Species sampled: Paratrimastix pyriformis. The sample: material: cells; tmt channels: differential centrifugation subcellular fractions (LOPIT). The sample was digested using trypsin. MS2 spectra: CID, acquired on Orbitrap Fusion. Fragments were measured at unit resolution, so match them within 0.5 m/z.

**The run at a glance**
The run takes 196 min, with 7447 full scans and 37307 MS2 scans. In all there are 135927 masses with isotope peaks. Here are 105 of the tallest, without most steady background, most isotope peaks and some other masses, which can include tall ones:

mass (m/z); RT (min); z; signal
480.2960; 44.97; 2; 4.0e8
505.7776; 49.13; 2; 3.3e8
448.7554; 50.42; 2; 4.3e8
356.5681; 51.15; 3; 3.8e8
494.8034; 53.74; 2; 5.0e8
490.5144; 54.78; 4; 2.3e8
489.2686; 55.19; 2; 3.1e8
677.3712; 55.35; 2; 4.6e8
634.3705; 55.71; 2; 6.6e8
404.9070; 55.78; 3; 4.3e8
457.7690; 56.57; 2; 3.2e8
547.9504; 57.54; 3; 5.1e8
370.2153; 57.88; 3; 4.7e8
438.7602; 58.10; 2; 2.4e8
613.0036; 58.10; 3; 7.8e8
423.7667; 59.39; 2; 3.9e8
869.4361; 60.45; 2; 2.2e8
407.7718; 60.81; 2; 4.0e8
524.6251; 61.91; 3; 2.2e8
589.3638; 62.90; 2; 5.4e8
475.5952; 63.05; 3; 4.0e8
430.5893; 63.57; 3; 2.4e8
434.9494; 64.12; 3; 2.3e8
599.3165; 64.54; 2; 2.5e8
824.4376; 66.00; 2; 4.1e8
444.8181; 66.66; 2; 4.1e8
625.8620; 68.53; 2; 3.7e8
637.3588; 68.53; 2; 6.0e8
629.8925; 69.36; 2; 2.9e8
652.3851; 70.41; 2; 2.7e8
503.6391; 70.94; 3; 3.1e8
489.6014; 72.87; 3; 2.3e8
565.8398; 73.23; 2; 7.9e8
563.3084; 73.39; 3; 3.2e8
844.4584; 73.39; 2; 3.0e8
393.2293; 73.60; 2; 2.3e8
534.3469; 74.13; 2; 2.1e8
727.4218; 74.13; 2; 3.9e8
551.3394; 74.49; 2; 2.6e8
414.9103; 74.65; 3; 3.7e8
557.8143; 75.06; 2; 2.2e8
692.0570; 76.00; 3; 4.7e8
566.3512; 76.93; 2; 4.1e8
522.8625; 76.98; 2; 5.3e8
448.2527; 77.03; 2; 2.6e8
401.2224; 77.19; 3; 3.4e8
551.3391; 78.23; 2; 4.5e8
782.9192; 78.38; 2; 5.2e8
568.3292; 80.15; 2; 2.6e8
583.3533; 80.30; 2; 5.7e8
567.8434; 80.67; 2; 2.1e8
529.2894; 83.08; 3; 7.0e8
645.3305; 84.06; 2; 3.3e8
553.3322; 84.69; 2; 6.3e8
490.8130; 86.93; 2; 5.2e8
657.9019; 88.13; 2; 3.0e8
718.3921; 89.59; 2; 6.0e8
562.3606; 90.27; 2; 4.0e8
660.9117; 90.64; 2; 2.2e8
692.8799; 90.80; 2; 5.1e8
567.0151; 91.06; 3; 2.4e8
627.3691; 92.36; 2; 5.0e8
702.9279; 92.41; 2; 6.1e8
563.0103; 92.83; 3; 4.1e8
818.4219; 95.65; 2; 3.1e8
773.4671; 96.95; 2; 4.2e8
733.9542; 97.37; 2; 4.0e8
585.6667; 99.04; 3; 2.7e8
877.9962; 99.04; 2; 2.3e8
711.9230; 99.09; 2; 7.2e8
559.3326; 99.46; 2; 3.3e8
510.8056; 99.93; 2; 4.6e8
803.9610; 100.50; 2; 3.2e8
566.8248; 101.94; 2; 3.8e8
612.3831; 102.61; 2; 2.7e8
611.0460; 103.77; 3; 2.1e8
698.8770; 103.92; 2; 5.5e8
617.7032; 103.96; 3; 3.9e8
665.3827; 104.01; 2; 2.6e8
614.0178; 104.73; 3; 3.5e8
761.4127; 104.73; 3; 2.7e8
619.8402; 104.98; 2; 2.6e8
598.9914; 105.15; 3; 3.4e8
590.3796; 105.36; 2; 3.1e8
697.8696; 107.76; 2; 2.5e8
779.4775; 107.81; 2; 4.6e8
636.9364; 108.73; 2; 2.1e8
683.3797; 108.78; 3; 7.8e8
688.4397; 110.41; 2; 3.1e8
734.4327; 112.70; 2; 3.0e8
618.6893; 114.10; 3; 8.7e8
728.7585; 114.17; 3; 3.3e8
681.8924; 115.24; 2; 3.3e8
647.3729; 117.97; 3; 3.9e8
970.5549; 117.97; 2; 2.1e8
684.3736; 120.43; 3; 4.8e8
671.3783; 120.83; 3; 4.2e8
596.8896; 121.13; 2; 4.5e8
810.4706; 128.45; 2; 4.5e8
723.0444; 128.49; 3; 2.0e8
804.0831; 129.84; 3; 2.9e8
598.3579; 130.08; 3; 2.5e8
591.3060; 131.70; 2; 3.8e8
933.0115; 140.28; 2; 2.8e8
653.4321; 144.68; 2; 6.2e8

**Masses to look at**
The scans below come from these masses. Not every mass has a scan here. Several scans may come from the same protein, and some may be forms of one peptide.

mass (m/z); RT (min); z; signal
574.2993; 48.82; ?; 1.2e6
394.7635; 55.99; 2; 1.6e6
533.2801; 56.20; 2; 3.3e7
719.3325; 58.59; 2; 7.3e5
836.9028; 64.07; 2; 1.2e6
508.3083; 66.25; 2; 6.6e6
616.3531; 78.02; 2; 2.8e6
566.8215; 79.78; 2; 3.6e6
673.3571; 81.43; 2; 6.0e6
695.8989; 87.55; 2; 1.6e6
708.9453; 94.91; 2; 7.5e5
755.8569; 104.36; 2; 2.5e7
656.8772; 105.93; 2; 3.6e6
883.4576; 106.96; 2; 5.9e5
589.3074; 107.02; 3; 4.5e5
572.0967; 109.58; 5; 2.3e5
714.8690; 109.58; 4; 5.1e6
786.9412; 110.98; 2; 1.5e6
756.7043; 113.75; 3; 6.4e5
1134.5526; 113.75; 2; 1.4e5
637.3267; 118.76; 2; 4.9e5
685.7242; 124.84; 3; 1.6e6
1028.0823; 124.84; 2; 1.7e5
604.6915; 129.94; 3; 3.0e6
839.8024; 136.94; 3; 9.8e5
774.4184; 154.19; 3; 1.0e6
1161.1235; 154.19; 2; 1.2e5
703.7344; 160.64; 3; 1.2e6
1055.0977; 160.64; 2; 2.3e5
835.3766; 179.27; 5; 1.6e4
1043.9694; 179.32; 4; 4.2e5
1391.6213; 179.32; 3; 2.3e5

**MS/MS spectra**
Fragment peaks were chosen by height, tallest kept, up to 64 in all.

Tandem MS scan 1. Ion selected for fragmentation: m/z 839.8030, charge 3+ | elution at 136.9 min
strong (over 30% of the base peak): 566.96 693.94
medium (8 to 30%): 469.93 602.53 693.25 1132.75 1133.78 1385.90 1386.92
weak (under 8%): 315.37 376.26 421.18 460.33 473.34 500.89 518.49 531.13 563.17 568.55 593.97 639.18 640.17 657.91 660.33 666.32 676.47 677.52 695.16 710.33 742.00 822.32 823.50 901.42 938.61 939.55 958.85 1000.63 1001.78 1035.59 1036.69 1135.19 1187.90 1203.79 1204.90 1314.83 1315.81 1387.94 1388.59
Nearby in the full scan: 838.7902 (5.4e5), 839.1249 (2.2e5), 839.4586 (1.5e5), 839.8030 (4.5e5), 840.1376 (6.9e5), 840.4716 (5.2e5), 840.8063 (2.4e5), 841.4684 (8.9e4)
Candidate: [+229.1629]-AFDIPQVWQAPPPPAAEPK[+229.1629]
Match probability: 99%
From: Uncharacterized protein (PAPYR_7904, A0ABQ8UBX3)
Identified fragments: 469.93 [y7²⁺], 473.34 [y2], 500.89 [b7²⁺], 518.49 [y8²⁺], 566.96 [y9²⁺], 602.53 [y3 or y10²⁺], 676.47 [b4], 677.52 [b4 13C], 693.25 [b10²⁺], 742.00 [b11²⁺], 958.85 [b16²⁺], 1000.63 [b7], 1001.78 [b7 13C], 1132.75 [y9], 1133.78 [y9 13C], 1203.79 [y10], 1204.90 [y10 13C], 1385.90 [b10], 1386.92 [b10 13C]

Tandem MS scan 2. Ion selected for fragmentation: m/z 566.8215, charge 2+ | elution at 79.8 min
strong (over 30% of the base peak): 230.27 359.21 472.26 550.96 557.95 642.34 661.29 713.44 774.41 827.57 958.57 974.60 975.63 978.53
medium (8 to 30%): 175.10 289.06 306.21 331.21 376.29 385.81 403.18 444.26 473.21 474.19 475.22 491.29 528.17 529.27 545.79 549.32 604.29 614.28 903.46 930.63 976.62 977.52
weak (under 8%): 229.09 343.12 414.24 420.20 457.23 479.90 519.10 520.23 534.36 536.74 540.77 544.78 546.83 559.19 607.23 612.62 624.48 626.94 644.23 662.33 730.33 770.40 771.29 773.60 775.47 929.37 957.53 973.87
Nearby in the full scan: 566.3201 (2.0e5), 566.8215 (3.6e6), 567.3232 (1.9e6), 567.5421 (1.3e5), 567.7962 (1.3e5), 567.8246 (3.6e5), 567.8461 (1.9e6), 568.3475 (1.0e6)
Candidate: [+229.1629]-ELGLANMR
Match probability: 99%
From: Multi Antimicrobial Extrusion (PAPYR_1668, A0ABQ8US49)
Identified fragments: 175.10 [y1], 289.06 [y2-NH3], 306.21 [y2], 331.21 [a1], 359.21 [b1], 403.18 [y3-NH3], 420.20 [y3], 444.26 [a2], 472.26 [b2], 473.21 [b2 13C], 491.29 [y4], 529.27 [b3], 557.95 [p-H2O²⁺], 604.29 [y5], 624.48 [b4-H2O], 642.34 [b4], 644.23 [y6-NH3], 661.29 [y6], 662.33 [y6 13C], 713.44 [b5], 774.41 [y7], 775.47 [y7 13C], 827.57 [b6], 958.57 [b7]

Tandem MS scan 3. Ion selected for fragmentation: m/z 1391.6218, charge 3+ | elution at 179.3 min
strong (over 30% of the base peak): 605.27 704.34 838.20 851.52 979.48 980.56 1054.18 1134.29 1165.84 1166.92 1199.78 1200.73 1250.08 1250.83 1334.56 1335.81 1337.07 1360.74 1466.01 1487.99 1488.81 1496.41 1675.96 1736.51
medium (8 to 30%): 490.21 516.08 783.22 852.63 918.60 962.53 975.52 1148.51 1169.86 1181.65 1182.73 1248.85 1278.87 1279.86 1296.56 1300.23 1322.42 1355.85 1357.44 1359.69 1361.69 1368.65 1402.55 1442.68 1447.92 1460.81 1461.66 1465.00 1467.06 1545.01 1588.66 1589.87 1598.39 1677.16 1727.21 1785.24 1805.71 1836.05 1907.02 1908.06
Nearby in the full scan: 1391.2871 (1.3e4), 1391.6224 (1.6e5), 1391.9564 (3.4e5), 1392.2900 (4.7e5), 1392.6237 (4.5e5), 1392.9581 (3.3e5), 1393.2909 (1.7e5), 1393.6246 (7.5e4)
Candidate: [+42.0106]-MDFPHIDTSLC[+57.0215]TGC[+57.0215]QTC[+57.0215]GTNC[+57.0215]PIEGLWQFVDNK[+229.1629]
Match probability: 99%
From: 4Fe4S ferredoxin (PAPYR_13544, A0ABQ8UHQ7)
Identified fragments: 490.21 [y2], 605.27 [y3], 704.34 [y4], 783.22 [b6], 838.20 [y12²⁺], 851.52 [y5], 852.63 [y5 13C], 962.53 [y6-NH3], 979.48 [y6], 980.56 [y6 13C], 1054.18 [y16²⁺], 1134.29 [y17²⁺], 1165.84 [y7], 1166.92 [y7 13C], 1169.86 [b20²⁺], 1181.65 [b10-H2O], 1182.73 [b10-H2O 13C], 1199.78 [b10], 1248.85 [y19²⁺], 1250.08 [b21²⁺], 1278.87 [y8], 1335.81 [y9], 1357.44 [y21²⁺], 1359.69 [b11], 1442.68 [b12-H2O], 1447.92 [b25²⁺ or y10-NH3], 1460.81 [b12], 1465.00 [y10], 1487.99 [y23²⁺], 1588.66 [b27-H2O²⁺], 1785.24 [b30²⁺], 1805.71 [b15], 1907.02 [b16]

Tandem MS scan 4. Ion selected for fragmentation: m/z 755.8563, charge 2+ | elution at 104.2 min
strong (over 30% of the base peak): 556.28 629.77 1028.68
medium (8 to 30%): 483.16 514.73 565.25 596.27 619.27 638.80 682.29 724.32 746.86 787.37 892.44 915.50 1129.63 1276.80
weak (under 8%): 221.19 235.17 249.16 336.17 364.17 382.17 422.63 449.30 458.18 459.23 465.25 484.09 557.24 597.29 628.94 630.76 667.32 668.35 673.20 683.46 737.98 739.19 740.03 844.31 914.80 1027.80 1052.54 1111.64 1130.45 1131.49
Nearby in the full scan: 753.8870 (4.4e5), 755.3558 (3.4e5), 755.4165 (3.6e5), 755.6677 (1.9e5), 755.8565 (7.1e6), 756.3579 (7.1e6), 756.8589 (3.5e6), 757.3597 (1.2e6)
Candidate: [+229.1629]-DNC[+57.0215]PAGAITFSE
Match probability: 99%
From: 4Fe4S ferredoxin (PAPYR_13544, A0ABQ8UHQ7)
Identified fragments: 235.17 [y2], 382.17 [y3], 465.25 [y4-H2O], 483.16 [y4], 484.09 [y4 13C], 596.27 [y5], 597.29 [y5 13C], 619.27 [b3], 667.32 [y6], 724.32 [y7], 746.86 [p-H2O²⁺], 787.37 [b5], 844.31 [b6], 892.44 [y9], 915.50 [b7], 1028.68 [b8], 1111.64 [b9-H2O], 1129.63 [b9], 1130.45 [b9 13C], 1276.80 [b10]

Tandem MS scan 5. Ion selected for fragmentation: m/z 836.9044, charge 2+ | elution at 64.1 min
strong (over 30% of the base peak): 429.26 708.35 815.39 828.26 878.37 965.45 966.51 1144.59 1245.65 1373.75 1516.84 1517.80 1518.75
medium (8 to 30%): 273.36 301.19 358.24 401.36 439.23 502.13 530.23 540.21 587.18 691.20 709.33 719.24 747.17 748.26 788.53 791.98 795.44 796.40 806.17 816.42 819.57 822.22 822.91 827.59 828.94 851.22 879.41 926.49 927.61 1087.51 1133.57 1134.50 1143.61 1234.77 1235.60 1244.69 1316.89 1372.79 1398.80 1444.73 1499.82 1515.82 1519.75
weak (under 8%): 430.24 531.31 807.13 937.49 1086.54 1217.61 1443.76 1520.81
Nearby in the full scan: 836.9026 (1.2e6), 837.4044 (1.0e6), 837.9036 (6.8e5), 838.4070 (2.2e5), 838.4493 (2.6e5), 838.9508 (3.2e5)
Candidate: [+229.1629]-AGATGC[+57.0215]MSPATYTR
Match probability: 99%
From: Importin beta-2 subunit family protein (PAPYR_370, A0ABQ8UVJ9)
Identified fragments: 301.19 [b1], 358.24 [b2], 401.36 [a3], 429.26 [b3], 430.24 [b3 13C], 439.23 [y3], 530.23 [b4], 531.31 [b4 13C], 540.21 [y4], 587.18 [b5], 708.35 [y6], 795.44 [y7], 828.26 [p-H2O²⁺], 878.37 [b7], 879.41 [b7 13C], 926.49 [y8], 927.61 [y8 13C], 937.49 [a8], 965.45 [b8], 1086.54 [y9], 1133.57 [b10], 1134.50 [b10 13C], 1143.61 [y10], 1217.61 [b11-NH3]

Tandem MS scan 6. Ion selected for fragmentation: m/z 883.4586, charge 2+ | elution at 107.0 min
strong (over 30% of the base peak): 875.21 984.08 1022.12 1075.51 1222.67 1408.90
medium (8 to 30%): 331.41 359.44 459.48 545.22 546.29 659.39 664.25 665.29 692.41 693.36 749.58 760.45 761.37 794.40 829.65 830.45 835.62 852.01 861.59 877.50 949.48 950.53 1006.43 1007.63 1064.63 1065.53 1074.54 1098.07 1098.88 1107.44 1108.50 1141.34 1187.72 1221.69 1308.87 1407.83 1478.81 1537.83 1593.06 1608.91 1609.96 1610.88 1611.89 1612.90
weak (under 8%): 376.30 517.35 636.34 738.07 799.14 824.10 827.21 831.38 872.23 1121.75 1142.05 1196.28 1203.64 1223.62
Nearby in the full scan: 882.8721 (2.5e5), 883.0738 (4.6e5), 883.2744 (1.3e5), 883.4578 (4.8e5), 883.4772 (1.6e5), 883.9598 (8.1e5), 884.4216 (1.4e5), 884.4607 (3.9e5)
Candidate: [+229.1629]-EWFGQETISAVNR
Match probability: 99%
From: MIC1 protein (PAPYR_3463, A0ABQ8USC5)
Identified fragments: 517.35 [a2], 545.22 [b2], 546.29 [y5], 659.39 [y6], 664.25 [a3], 692.41 [b3], 693.36 [b3 13C], 760.45 [y7], 761.37 [y7 13C], 877.50 [b5], 1006.43 [b6], 1074.54 [y10], 1107.44 [b7], 1221.69 [y11], 1407.83 [y12]

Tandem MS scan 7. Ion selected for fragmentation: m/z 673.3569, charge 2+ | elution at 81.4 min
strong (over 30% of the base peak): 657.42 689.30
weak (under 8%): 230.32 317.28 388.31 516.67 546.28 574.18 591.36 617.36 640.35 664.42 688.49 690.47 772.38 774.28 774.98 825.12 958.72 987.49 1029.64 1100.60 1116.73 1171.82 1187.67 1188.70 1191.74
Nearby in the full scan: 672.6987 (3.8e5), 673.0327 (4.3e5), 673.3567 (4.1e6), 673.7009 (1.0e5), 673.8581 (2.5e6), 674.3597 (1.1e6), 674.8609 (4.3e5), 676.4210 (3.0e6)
Candidate: [+229.1629]-SAWDPNSIAR
Match probability: 99%
From: OST3 / OST6 family (PAPYR_8630, A0ABQ8UDU9)
Identified fragments: 317.28 [b1], 388.31 [b2], 574.18 [b3], 657.42 [y6], 664.42 [p-H2O²⁺], 689.30 [b4], 690.47 [b4 13C], 958.72 [y8], 987.49 [b7], 1100.60 [b8]

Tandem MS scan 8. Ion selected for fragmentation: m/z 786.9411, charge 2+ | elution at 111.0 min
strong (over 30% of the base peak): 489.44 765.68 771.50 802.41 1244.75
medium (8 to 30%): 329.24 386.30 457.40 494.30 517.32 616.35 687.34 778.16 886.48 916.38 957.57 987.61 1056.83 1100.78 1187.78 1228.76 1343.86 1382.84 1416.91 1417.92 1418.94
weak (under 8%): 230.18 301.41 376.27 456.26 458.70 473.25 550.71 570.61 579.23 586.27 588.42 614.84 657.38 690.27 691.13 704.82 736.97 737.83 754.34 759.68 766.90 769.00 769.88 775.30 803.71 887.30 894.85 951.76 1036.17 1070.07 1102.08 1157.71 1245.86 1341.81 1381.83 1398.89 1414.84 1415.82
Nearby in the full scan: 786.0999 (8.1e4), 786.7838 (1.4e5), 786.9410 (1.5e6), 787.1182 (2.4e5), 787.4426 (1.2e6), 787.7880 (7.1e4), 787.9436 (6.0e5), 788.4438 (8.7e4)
Candidate: [+229.1629]-VGMVADNALGAIGR
Match probability: 99%
From: Importin beta-2 subunit family protein (PAPYR_370, A0ABQ8UVJ9)
Identified fragments: 301.41 [a1], 329.24 [b1], 386.30 [b2], 456.26 [y5-NH3], 473.25 [y5], 489.44 [a3], 517.32 [b3], 586.27 [y6], 588.42 [a4], 616.35 [b4], 657.38 [y7], 687.34 [b5], 771.50 [y8], 778.16 [p-H2O²⁺], 802.41 [b6], 886.48 [y9], 887.30 [y9 13C], 916.38 [b7], 957.57 [y10], 987.61 [b8], 1056.83 [y11], 1100.78 [b9], 1157.71 [b10], 1187.78 [y12], 1228.76 [b11], 1244.75 [y13], 1245.86 [y13 13C], 1341.81 [b12], 1381.83 [b13-NH3], 1398.89 [b13]

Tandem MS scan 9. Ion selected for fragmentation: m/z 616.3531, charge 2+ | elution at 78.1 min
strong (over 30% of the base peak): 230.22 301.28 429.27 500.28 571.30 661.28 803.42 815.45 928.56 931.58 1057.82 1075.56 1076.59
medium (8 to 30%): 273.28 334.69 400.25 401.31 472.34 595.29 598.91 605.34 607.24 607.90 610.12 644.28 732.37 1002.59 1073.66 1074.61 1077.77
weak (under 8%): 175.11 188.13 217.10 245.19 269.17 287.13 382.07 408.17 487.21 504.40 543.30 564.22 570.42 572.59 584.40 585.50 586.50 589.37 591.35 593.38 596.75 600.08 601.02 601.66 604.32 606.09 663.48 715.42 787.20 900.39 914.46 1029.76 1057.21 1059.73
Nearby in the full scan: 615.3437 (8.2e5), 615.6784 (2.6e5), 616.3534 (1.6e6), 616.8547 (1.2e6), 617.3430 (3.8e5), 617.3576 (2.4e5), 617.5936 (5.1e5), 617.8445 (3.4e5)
Candidate: [+229.1629]-AQAAPFLER
Match probability: 99%
From: Importin beta-2 subunit family protein (PAPYR_370, A0ABQ8UVJ9)
Identified fragments: 175.11 [y1], 273.28 [a1], 287.13 [y2-NH3], 301.28 [b1], 400.25 [y3-NH3], 401.31 [a2], 429.27 [b2], 472.34 [a3], 500.28 [b3], 543.30 [a4], 564.22 [y4], 571.30 [b4], 607.24 [p-H2O²⁺], 644.28 [y5-NH3], 661.28 [y5], 715.42 [y6-NH3], 732.37 [y6], 803.42 [y7], 815.45 [b6], 914.46 [y8-NH3], 928.56 [b7], 931.58 [y8]

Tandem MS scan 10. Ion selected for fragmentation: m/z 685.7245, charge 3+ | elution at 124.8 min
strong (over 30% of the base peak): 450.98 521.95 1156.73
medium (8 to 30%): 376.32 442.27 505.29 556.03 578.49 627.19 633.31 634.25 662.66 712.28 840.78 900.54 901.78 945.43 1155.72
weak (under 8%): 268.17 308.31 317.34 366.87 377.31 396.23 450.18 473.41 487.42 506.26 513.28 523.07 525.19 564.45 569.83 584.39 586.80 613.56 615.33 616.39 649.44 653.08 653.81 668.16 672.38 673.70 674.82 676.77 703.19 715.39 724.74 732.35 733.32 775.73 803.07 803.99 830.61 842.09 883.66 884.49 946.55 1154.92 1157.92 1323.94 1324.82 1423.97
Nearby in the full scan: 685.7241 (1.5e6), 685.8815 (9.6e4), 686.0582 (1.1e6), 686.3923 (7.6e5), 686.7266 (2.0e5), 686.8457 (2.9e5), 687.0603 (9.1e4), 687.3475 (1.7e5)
Candidate: [+229.1629]-LVAAMDDPLPAVQEK[+229.1629]
Match probability: 99%
From: Importin beta-2 subunit family protein (PAPYR_370, A0ABQ8UVJ9)
Identified fragments: 366.87 [y4²⁺], 376.32 [y1], 377.31 [y1 13C], 442.27 [b2], 450.98 [y6²⁺], 505.29 [y2], 506.26 [y2 13C], 521.95 [b8²⁺], 556.03 [y8²⁺], 578.49 [b9²⁺], 584.39 [b4], 613.56 [y9²⁺], 616.39 [y3-NH3], 627.19 [b10²⁺], 633.31 [y3], 634.25 [y3 13C], 662.66 [b11²⁺], 712.28 [b12²⁺], 732.35 [y4], 733.32 [y4 13C], 830.61 [b6], 840.78 [b14²⁺], 900.54 [y6], 945.43 [b7], 946.55 [b7 13C], 1155.72 [b9]

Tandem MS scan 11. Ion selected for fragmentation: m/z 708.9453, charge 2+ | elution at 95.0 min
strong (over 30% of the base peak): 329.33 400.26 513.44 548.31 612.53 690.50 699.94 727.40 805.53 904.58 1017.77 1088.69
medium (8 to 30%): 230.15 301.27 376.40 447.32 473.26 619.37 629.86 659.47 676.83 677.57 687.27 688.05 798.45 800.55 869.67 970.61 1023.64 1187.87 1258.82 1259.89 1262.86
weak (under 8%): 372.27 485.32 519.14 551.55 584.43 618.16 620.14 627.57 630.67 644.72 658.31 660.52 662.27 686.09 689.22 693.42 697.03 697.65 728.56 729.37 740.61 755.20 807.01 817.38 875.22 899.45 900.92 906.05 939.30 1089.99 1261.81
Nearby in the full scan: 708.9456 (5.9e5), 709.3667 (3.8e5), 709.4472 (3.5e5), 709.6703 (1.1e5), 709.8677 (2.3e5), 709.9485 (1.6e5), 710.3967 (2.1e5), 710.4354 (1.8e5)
Candidate: [+229.1629]-VALVDAATAK[+229.1629]
Match probability: 99%
From: Cathepsin B (PAPYR_1117, A0ABQ8UV94)
Identified fragments: 301.27 [a1], 329.33 [b1], 372.27 [a2], 376.40 [y1], 400.26 [b2], 447.32 [y2], 513.44 [b3], 548.31 [y3], 584.43 [a4], 612.53 [b4], 619.37 [y4], 690.50 [y5], 699.94 [p-H2O²⁺], 727.40 [b5], 728.56 [b5 13C], 798.45 [b6], 805.53 [y6], 869.67 [b7], 904.58 [y7], 970.61 [b8], 1017.77 [y8], 1023.64 [b9-H2O], 1088.69 [y9]

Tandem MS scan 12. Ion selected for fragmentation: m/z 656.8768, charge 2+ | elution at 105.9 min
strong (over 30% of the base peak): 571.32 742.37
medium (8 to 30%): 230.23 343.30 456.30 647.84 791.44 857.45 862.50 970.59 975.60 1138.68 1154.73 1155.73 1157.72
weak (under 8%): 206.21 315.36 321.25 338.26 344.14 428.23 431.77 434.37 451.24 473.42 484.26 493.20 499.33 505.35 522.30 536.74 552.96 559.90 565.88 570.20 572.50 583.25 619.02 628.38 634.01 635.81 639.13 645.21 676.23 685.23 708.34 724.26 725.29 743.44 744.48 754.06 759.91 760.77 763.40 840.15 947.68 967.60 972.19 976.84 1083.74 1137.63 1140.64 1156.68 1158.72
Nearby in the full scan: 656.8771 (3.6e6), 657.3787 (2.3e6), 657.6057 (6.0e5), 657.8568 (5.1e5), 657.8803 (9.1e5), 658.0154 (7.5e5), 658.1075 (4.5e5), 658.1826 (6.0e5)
Candidate: [+229.1629]-LIDGYAIYR
Match probability: 99%
From: Dedicator of cytokinesis protein 7 (PAPYR_8543, A0ABQ8UAH6)
Identified fragments: 315.36 [a1], 321.25 [y2-NH3], 343.30 [b1], 456.30 [b2], 522.30 [y4], 571.32 [b3], 572.50 [b3 13C], 628.38 [b4], 647.84 [p-H2O²⁺], 742.37 [y6], 743.44 [y6 13C], 791.44 [b5], 857.45 [y7], 862.50 [b6], 970.59 [y8], 975.60 [b7], 1138.68 [b8]

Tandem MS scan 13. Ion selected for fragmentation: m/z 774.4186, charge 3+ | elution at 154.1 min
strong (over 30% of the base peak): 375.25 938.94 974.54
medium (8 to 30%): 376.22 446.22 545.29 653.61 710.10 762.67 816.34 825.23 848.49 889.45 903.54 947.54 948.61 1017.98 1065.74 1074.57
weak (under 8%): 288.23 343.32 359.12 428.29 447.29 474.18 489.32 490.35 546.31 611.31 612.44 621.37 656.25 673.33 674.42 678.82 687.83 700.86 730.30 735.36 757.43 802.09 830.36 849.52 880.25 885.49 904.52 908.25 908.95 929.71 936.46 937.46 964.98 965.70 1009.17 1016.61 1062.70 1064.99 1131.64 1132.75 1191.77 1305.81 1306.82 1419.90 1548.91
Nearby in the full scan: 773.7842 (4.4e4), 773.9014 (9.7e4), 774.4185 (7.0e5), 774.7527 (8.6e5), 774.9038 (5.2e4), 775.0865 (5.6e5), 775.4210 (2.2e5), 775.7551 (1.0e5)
Candidate: [+229.1629]-IFMGGLVDQDLETQVASLR
Match probability: 99%
From: Importin beta-2 subunit family protein (PAPYR_370, A0ABQ8UVJ9)
Identified fragments: 288.23 [y2], 343.32 [b1], 375.25 [y3], 376.22 [y3 13C], 428.29 [y4-H2O], 446.22 [y4], 447.29 [y4 13C], 490.35 [b2], 545.29 [y5], 546.31 [y5 13C], 621.37 [b3], 653.61 [b10²⁺], 673.33 [y6], 687.83 [y12²⁺], 700.86 [b11-H2O²⁺], 710.10 [b11²⁺], 735.36 [b5], 757.43 [y7-NH3], 816.34 [b13-H2O²⁺ or b13-NH3²⁺], 825.23 [b13²⁺], 848.49 [b6], 849.52 [b6 13C], 885.49 [y8-H2O], 889.45 [b14²⁺], 903.54 [y8], 904.52 [y8 13C], 938.94 [b15²⁺], 947.54 [b7], 948.61 [b7 13C], 964.98 [b16-H2O²⁺], 1016.61 [y9], 1017.98 [b17²⁺], 1062.70 [b8], 1131.64 [y10], 1132.75 [y10 13C], 1305.81 [b10], 1306.82 [b10 13C]

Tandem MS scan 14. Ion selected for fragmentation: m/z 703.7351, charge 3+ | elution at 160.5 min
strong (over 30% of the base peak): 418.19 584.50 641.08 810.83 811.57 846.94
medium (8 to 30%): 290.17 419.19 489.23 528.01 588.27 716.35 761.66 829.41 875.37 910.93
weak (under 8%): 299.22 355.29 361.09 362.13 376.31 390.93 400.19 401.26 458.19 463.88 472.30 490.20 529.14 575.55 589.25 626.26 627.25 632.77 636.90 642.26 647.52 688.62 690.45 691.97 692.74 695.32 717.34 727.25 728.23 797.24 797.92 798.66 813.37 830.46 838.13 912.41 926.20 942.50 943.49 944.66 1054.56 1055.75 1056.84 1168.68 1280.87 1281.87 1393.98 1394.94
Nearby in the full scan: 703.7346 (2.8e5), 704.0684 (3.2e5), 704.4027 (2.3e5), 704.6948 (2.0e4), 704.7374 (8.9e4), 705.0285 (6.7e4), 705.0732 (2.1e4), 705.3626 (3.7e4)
Candidate: [+229.1629]-IDPATAQQLLLQVAGADR
Match probability: 99%
From: Uncharacterized protein (PAPYR_4211, A0ABQ8UQ28)
Identified fragments: 290.17 [y2], 361.09 [y3], 362.13 [y3 13C], 400.19 [y4-H2O], 418.19 [y4], 419.19 [y4 13C], 458.19 [b2], 489.23 [y5], 490.20 [y5 13C], 528.01 [b8²⁺ or y10²⁺], 584.50 [b9²⁺], 588.27 [y6], 589.25 [y6 13C], 626.26 [b4], 627.25 [b4 13C], 641.08 [b10²⁺], 716.35 [y7], 717.34 [y7 13C], 727.25 [b5], 728.23 [b5 13C], 761.66 [b12²⁺], 810.83 [b13²⁺], 829.41 [y8], 830.46 [y8 13C], 846.94 [b14²⁺], 910.93 [b16²⁺], 942.50 [y9], 1054.56 [b8], 1055.75 [y10], 1056.84 [y10 13C], 1393.98 [b11], 1394.94 [b11 13C]

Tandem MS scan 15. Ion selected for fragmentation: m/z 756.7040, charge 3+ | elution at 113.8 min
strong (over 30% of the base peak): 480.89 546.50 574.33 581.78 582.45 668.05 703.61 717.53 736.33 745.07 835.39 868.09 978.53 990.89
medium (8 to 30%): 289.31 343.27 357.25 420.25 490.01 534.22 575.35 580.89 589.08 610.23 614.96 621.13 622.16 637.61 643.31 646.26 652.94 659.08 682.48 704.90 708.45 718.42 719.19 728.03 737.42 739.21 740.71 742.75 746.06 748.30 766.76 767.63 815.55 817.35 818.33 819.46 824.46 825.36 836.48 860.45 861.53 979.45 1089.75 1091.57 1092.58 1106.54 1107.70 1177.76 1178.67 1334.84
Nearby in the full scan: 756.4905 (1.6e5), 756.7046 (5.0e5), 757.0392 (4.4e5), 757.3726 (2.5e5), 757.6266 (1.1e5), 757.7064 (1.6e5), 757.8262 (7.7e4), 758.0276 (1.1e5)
Candidate: [+229.1629]-LC[+57.0215]APGSYIAGDVVDSNMNR
Match probability: 99%
From: SAM-dependent methyltransferase (PAPYR_7326, A0ABQ8UFV0)
Identified fragments: 289.31 [y2], 343.27 [b1], 420.25 [y3], 534.22 [y4], 546.50 [b8²⁺ or a3], 574.33 [b3], 575.35 [b3 13C], 581.78 [b9²⁺], 659.08 [b11-H2O²⁺], 668.05 [b11²⁺], 708.45 [b12-H2O²⁺], 717.53 [b12²⁺], 736.33 [y6], 737.42 [y6 13C], 815.55 [b14-H2O²⁺ or b6], 817.35 [y7-H2O], 818.33 [y7-NH3], 819.46 [y7-NH3 13C], 824.46 [b14²⁺], 835.39 [y7], 836.48 [y7 13C], 868.09 [b15²⁺], 978.53 [b7], 979.45 [b7 13C], 990.89 [b17²⁺], 1091.57 [b8], 1092.58 [b8 13C], 1106.54 [y10]

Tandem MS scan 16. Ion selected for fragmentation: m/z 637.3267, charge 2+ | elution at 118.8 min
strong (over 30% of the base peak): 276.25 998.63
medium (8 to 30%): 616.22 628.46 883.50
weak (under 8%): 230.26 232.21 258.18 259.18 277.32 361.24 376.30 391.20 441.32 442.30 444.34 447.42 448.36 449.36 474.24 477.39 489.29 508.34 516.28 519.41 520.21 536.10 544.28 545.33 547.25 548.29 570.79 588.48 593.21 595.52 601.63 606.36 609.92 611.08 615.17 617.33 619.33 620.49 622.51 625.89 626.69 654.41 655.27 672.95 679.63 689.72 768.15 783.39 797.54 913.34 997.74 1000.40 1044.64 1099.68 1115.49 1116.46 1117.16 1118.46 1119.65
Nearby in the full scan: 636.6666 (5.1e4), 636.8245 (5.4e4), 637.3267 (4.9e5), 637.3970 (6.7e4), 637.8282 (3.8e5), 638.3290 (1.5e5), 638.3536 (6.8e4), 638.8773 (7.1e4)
Candidate: [+229.1629]-MFFLDDTR
Match probability: 99%
From: Dedicator of cytokinesis protein 7 (PAPYR_8543, A0ABQ8UAH6)
Identified fragments: 259.18 [y2-NH3], 276.25 [y2], 361.24 [b1], 391.20 [y3], 508.34 [b2], 619.33 [y5], 628.46 [p-H2O²⁺], 655.27 [b3], 883.50 [b5], 913.34 [y7], 998.63 [b6]

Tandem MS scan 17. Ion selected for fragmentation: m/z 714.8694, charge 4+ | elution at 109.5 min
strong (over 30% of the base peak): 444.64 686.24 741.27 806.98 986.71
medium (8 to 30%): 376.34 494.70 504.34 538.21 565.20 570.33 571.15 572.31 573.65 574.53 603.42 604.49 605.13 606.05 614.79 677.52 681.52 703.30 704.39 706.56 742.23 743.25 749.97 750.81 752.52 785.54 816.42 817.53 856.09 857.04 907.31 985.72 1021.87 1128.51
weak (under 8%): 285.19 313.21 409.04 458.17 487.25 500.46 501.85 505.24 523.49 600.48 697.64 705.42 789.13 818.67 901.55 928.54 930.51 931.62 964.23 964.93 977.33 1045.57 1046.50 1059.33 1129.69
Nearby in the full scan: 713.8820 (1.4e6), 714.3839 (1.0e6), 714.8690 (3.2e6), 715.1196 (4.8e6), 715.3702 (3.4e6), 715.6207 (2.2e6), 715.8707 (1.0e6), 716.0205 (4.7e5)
Candidate: [+229.1629]-DNIMINDTVLQC[+57.0215]AHDFHVQK[+229.1629]
Match probability: 99%
From: GDP-L-fucose synthase (PAPYR_10347, A0ABQ8U7X3)
Identified fragments: 376.34 [y1], 444.64 [y5²⁺], 487.25 [y2-NH3], 501.85 [y6²⁺], 504.34 [y2], 505.24 [y2 13C], 538.21 [y11³⁺], 570.33 [y7²⁺], 571.15 [y12³⁺], 572.31 [b3], 603.42 [y3], 604.49 [y3 13C], 606.05 [y8²⁺], 686.24 [b4-NH3 or y9²⁺], 703.30 [b4], 704.39 [b4 13C], 749.97 [y10²⁺], 816.42 [b5], 817.53 [b5 13C], 856.09 [y12²⁺], 930.51 [b6], 964.23 [y14²⁺], 985.72 [b15²⁺], 1045.57 [b7], 1046.50 [b7 13C], 1128.51 [b8-H2O], 1129.69 [b8-H2O 13C]

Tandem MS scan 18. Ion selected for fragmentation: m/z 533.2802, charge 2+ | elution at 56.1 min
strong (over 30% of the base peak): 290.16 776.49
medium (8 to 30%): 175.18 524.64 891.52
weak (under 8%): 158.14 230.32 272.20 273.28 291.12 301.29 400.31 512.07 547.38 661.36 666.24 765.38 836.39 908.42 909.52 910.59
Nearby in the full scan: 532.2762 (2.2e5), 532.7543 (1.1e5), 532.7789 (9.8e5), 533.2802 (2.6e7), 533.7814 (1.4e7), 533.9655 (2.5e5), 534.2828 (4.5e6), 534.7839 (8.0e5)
Candidate: [+229.1629]-AVFNDDR
Match probability: 99%
From: 4Fe4S ferredoxin (PAPYR_13544, A0ABQ8UHQ7)
Identified fragments: 158.14 [y1-NH3], 175.18 [y1], 272.20 [y2-H2O], 273.28 [a1], 290.16 [y2], 301.29 [b1], 400.31 [b2], 524.64 [p-H2O²⁺], 547.38 [b3], 661.36 [b4], 765.38 [y6], 776.49 [b5], 891.52 [b6]

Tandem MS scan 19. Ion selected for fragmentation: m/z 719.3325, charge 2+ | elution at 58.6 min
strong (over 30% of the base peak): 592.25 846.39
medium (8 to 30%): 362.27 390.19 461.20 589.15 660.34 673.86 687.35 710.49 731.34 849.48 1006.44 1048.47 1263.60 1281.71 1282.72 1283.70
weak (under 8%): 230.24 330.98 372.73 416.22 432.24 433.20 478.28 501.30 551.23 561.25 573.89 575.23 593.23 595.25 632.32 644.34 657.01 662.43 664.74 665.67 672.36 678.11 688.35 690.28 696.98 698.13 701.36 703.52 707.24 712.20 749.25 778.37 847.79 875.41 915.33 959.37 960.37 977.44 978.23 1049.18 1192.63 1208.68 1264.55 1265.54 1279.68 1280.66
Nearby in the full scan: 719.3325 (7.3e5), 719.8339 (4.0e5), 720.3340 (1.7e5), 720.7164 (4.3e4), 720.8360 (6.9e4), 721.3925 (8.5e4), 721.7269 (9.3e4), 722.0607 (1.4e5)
Candidate: [+229.1629]-C[+57.0215]AQAADC[+57.0215]WAR
Match probability: 99%
From: Importin beta-2 subunit family protein (PAPYR_370, A0ABQ8UVJ9)
Identified fragments: 362.27 [a1], 390.19 [b1], 432.24 [y3], 433.20 [a2], 461.20 [b2], 561.25 [a3], 575.23 [y4-NH3], 589.15 [b3], 592.25 [y4], 593.23 [y4 13C], 632.32 [a4], 660.34 [b4], 690.28 [y5-NH3], 707.24 [y5], 710.49 [p-H2O²⁺], 731.34 [b5], 778.37 [y6], 846.39 [b6], 849.48 [y7], 959.37 [y8-H2O], 960.37 [y8-NH3], 977.44 [y8], 1006.44 [b7], 1048.47 [y9], 1192.63 [b8], 1263.60 [b9], 1264.55 [b9 13C]

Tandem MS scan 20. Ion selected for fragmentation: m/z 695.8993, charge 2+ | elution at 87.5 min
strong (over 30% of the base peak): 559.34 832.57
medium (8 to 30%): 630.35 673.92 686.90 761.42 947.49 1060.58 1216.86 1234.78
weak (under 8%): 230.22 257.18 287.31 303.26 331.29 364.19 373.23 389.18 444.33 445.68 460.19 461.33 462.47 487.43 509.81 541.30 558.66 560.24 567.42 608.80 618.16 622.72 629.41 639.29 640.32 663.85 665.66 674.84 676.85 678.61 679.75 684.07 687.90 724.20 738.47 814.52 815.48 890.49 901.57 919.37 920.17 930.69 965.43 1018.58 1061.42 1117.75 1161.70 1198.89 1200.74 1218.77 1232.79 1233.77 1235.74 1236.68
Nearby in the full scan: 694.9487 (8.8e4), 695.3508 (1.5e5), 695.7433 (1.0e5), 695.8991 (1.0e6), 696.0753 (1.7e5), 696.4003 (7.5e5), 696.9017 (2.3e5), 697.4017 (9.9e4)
Candidate: [+229.1629]-TLDAPYQVVR
Match probability: 99%
From: HutD (PAPYR_3447, A0ABQ8UST3)
Identified fragments: 331.29 [b1], 373.23 [y3], 444.33 [b2], 559.34 [b3], 560.24 [b3 13C], 630.35 [b4], 686.90 [p-H2O²⁺], 761.42 [y6], 832.57 [y7], 890.49 [b6], 947.49 [y8], 1018.58 [b7], 1060.58 [y9], 1061.42 [y9 13C], 1117.75 [b8], 1216.86 [b9]

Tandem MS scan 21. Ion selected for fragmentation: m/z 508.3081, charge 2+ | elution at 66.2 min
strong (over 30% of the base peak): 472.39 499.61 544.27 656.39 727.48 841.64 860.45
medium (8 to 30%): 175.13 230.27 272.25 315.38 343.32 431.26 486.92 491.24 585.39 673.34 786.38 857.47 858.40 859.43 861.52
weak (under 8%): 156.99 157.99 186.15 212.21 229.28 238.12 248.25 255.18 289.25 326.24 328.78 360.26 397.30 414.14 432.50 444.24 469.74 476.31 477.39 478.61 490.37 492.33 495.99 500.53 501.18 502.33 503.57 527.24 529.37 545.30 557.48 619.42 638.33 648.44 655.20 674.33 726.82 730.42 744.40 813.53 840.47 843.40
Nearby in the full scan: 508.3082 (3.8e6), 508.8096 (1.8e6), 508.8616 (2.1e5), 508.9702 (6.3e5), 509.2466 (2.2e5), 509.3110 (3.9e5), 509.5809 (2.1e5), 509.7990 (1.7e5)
Candidate: [+229.1629]-LEIAANR
Match probability: 95%
From: Importin beta-2 subunit family protein (PAPYR_370, A0ABQ8UVJ9)
Identified fragments: 175.13 [y1], 272.25 [y2-NH3], 289.25 [y2], 315.38 [a1], 343.32 [b1], 360.26 [y3], 414.14 [y4-NH3], 431.26 [y4], 444.24 [a2], 472.39 [b2], 499.61 [p-H2O²⁺], 544.27 [y5], 545.30 [y5 13C], 557.48 [a3], 585.39 [b3], 656.39 [b4], 673.34 [y6], 674.33 [y6 13C], 727.48 [b5], 813.53 [a6], 841.64 [b6]

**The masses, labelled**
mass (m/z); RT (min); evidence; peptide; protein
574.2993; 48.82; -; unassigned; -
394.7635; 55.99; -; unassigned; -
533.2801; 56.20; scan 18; [+229.1629]-AVFNDDR; 4Fe4S ferredoxin (A0ABQ8UHQ7)
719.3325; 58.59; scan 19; [+229.1629]-C[+57.0215]AQAADC[+57.0215]WAR; Importin beta-2 subunit family protein (A0ABQ8UVJ9)
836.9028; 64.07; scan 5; [+229.1629]-AGATGC[+57.0215]MSPATYTR; Importin beta-2 subunit family protein (A0ABQ8UVJ9)
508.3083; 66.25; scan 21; [+229.1629]-LEIAANR; Importin beta-2 subunit family protein (A0ABQ8UVJ9)
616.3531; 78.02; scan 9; [+229.1629]-AQAAPFLER; Importin beta-2 subunit family protein (A0ABQ8UVJ9)
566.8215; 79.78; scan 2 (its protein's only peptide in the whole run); [+229.1629]-ELGLANMR; Multi Antimicrobial Extrusion (A0ABQ8US49) (rests on one peptide)
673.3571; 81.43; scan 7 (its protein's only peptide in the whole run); [+229.1629]-SAWDPNSIAR; OST3 / OST6 family (A0ABQ8UDU9) (rests on one peptide)
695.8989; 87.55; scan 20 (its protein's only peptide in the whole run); [+229.1629]-TLDAPYQVVR; HutD (A0ABQ8UST3) (rests on one peptide)
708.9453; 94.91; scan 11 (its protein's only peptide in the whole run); [+229.1629]-VALVDAATAK[+229.1629]; Cathepsin B (A0ABQ8UV94) (rests on one peptide)
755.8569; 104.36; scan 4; [+229.1629]-DNC[+57.0215]PAGAITFSE; 4Fe4S ferredoxin (A0ABQ8UHQ7)
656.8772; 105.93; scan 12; [+229.1629]-LIDGYAIYR; Dedicator of cytokinesis protein 7 (A0ABQ8UAH6)
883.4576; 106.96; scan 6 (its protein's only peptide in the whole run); [+229.1629]-EWFGQETISAVNR; MIC1 protein (A0ABQ8USC5) (rests on one peptide)
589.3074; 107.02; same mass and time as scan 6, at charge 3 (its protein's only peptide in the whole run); [+229.1629]-EWFGQETISAVNR; MIC1 protein (A0ABQ8USC5) (rests on one peptide)
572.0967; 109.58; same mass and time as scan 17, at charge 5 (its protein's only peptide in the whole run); [+229.1629]-DNIMINDTVLQC[+57.0215]AHDFHVQK[+229.1629]; GDP-L-fucose synthase (A0ABQ8U7X3) (rests on one peptide)
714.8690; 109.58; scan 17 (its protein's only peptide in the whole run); [+229.1629]-DNIMINDTVLQC[+57.0215]AHDFHVQK[+229.1629]; GDP-L-fucose synthase (A0ABQ8U7X3) (rests on one peptide)
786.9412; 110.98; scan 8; [+229.1629]-VGMVADNALGAIGR; Importin beta-2 subunit family protein (A0ABQ8UVJ9)
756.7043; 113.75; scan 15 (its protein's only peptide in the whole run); [+229.1629]-LC[+57.0215]APGSYIAGDVVDSNMNR; SAM-dependent methyltransferase (A0ABQ8UFV0) (rests on one peptide)
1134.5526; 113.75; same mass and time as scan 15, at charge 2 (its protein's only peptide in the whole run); [+229.1629]-LC[+57.0215]APGSYIAGDVVDSNMNR; SAM-dependent methyltransferase (A0ABQ8UFV0) (rests on one peptide)
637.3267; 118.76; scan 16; [+229.1629]-MFFLDDTR; Dedicator of cytokinesis protein 7 (A0ABQ8UAH6)
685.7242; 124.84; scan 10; [+229.1629]-LVAAMDDPLPAVQEK[+229.1629]; Importin beta-2 subunit family protein (A0ABQ8UVJ9)
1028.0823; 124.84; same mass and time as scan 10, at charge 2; [+229.1629]-LVAAMDDPLPAVQEK[+229.1629]; Importin beta-2 subunit family protein (A0ABQ8UVJ9)
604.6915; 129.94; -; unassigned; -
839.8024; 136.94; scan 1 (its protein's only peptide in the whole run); [+229.1629]-AFDIPQVWQAPPPPAAEPK[+229.1629]; Uncharacterized protein (A0ABQ8UBX3) (rests on one peptide)
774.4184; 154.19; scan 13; [+229.1629]-IFMGGLVDQDLETQVASLR; Importin beta-2 subunit family protein (A0ABQ8UVJ9)
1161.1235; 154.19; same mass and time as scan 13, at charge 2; [+229.1629]-IFMGGLVDQDLETQVASLR; Importin beta-2 subunit family protein (A0ABQ8UVJ9)
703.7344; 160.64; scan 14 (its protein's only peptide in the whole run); [+229.1629]-IDPATAQQLLLQVAGADR; Uncharacterized protein (A0ABQ8UQ28) (rests on one peptide)
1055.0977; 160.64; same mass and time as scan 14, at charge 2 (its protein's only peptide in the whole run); [+229.1629]-IDPATAQQLLLQVAGADR; Uncharacterized protein (A0ABQ8UQ28) (rests on one peptide)
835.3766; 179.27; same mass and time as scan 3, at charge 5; [+42.0106]-MDFPHIDTSLC[+57.0215]TGC[+57.0215]QTC[+57.0215]GTNC[+57.0215]PIEGLWQFVDNK[+229.1629]; 4Fe4S ferredoxin (A0ABQ8UHQ7)
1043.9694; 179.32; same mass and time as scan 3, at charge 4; [+42.0106]-MDFPHIDTSLC[+57.0215]TGC[+57.0215]QTC[+57.0215]GTNC[+57.0215]PIEGLWQFVDNK[+229.1629]; 4Fe4S ferredoxin (A0ABQ8UHQ7)
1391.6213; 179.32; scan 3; [+42.0106]-MDFPHIDTSLC[+57.0215]TGC[+57.0215]QTC[+57.0215]GTNC[+57.0215]PIEGLWQFVDNK[+229.1629]; 4Fe4S ferredoxin (A0ABQ8UHQ7)

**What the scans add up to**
- Scans 3, 4 and 18: 3 peptides of 4Fe4S ferredoxin (PAPYR_13544, A0ABQ8UHQ7). These scans cover residues 1-40 and 52-63 of its 63 residues.
- Scans 5, 8, 9, 10, 13, 19 and 21: 7 peptides of Importin beta-2 subunit family protein (PAPYR_370, A0ABQ8UVJ9). These scans cover residues 181-199, 272-278, 379-388, 460-474, 1042-1055, 1104-1112 and 1156-1169 of its 1204 residues.
- Scans 12 and 16: 2 peptides of Dedicator of cytokinesis protein 7 (PAPYR_8543, A0ABQ8UAH6). These scans cover residues 233-241 and 564-571 of its 1419 residues.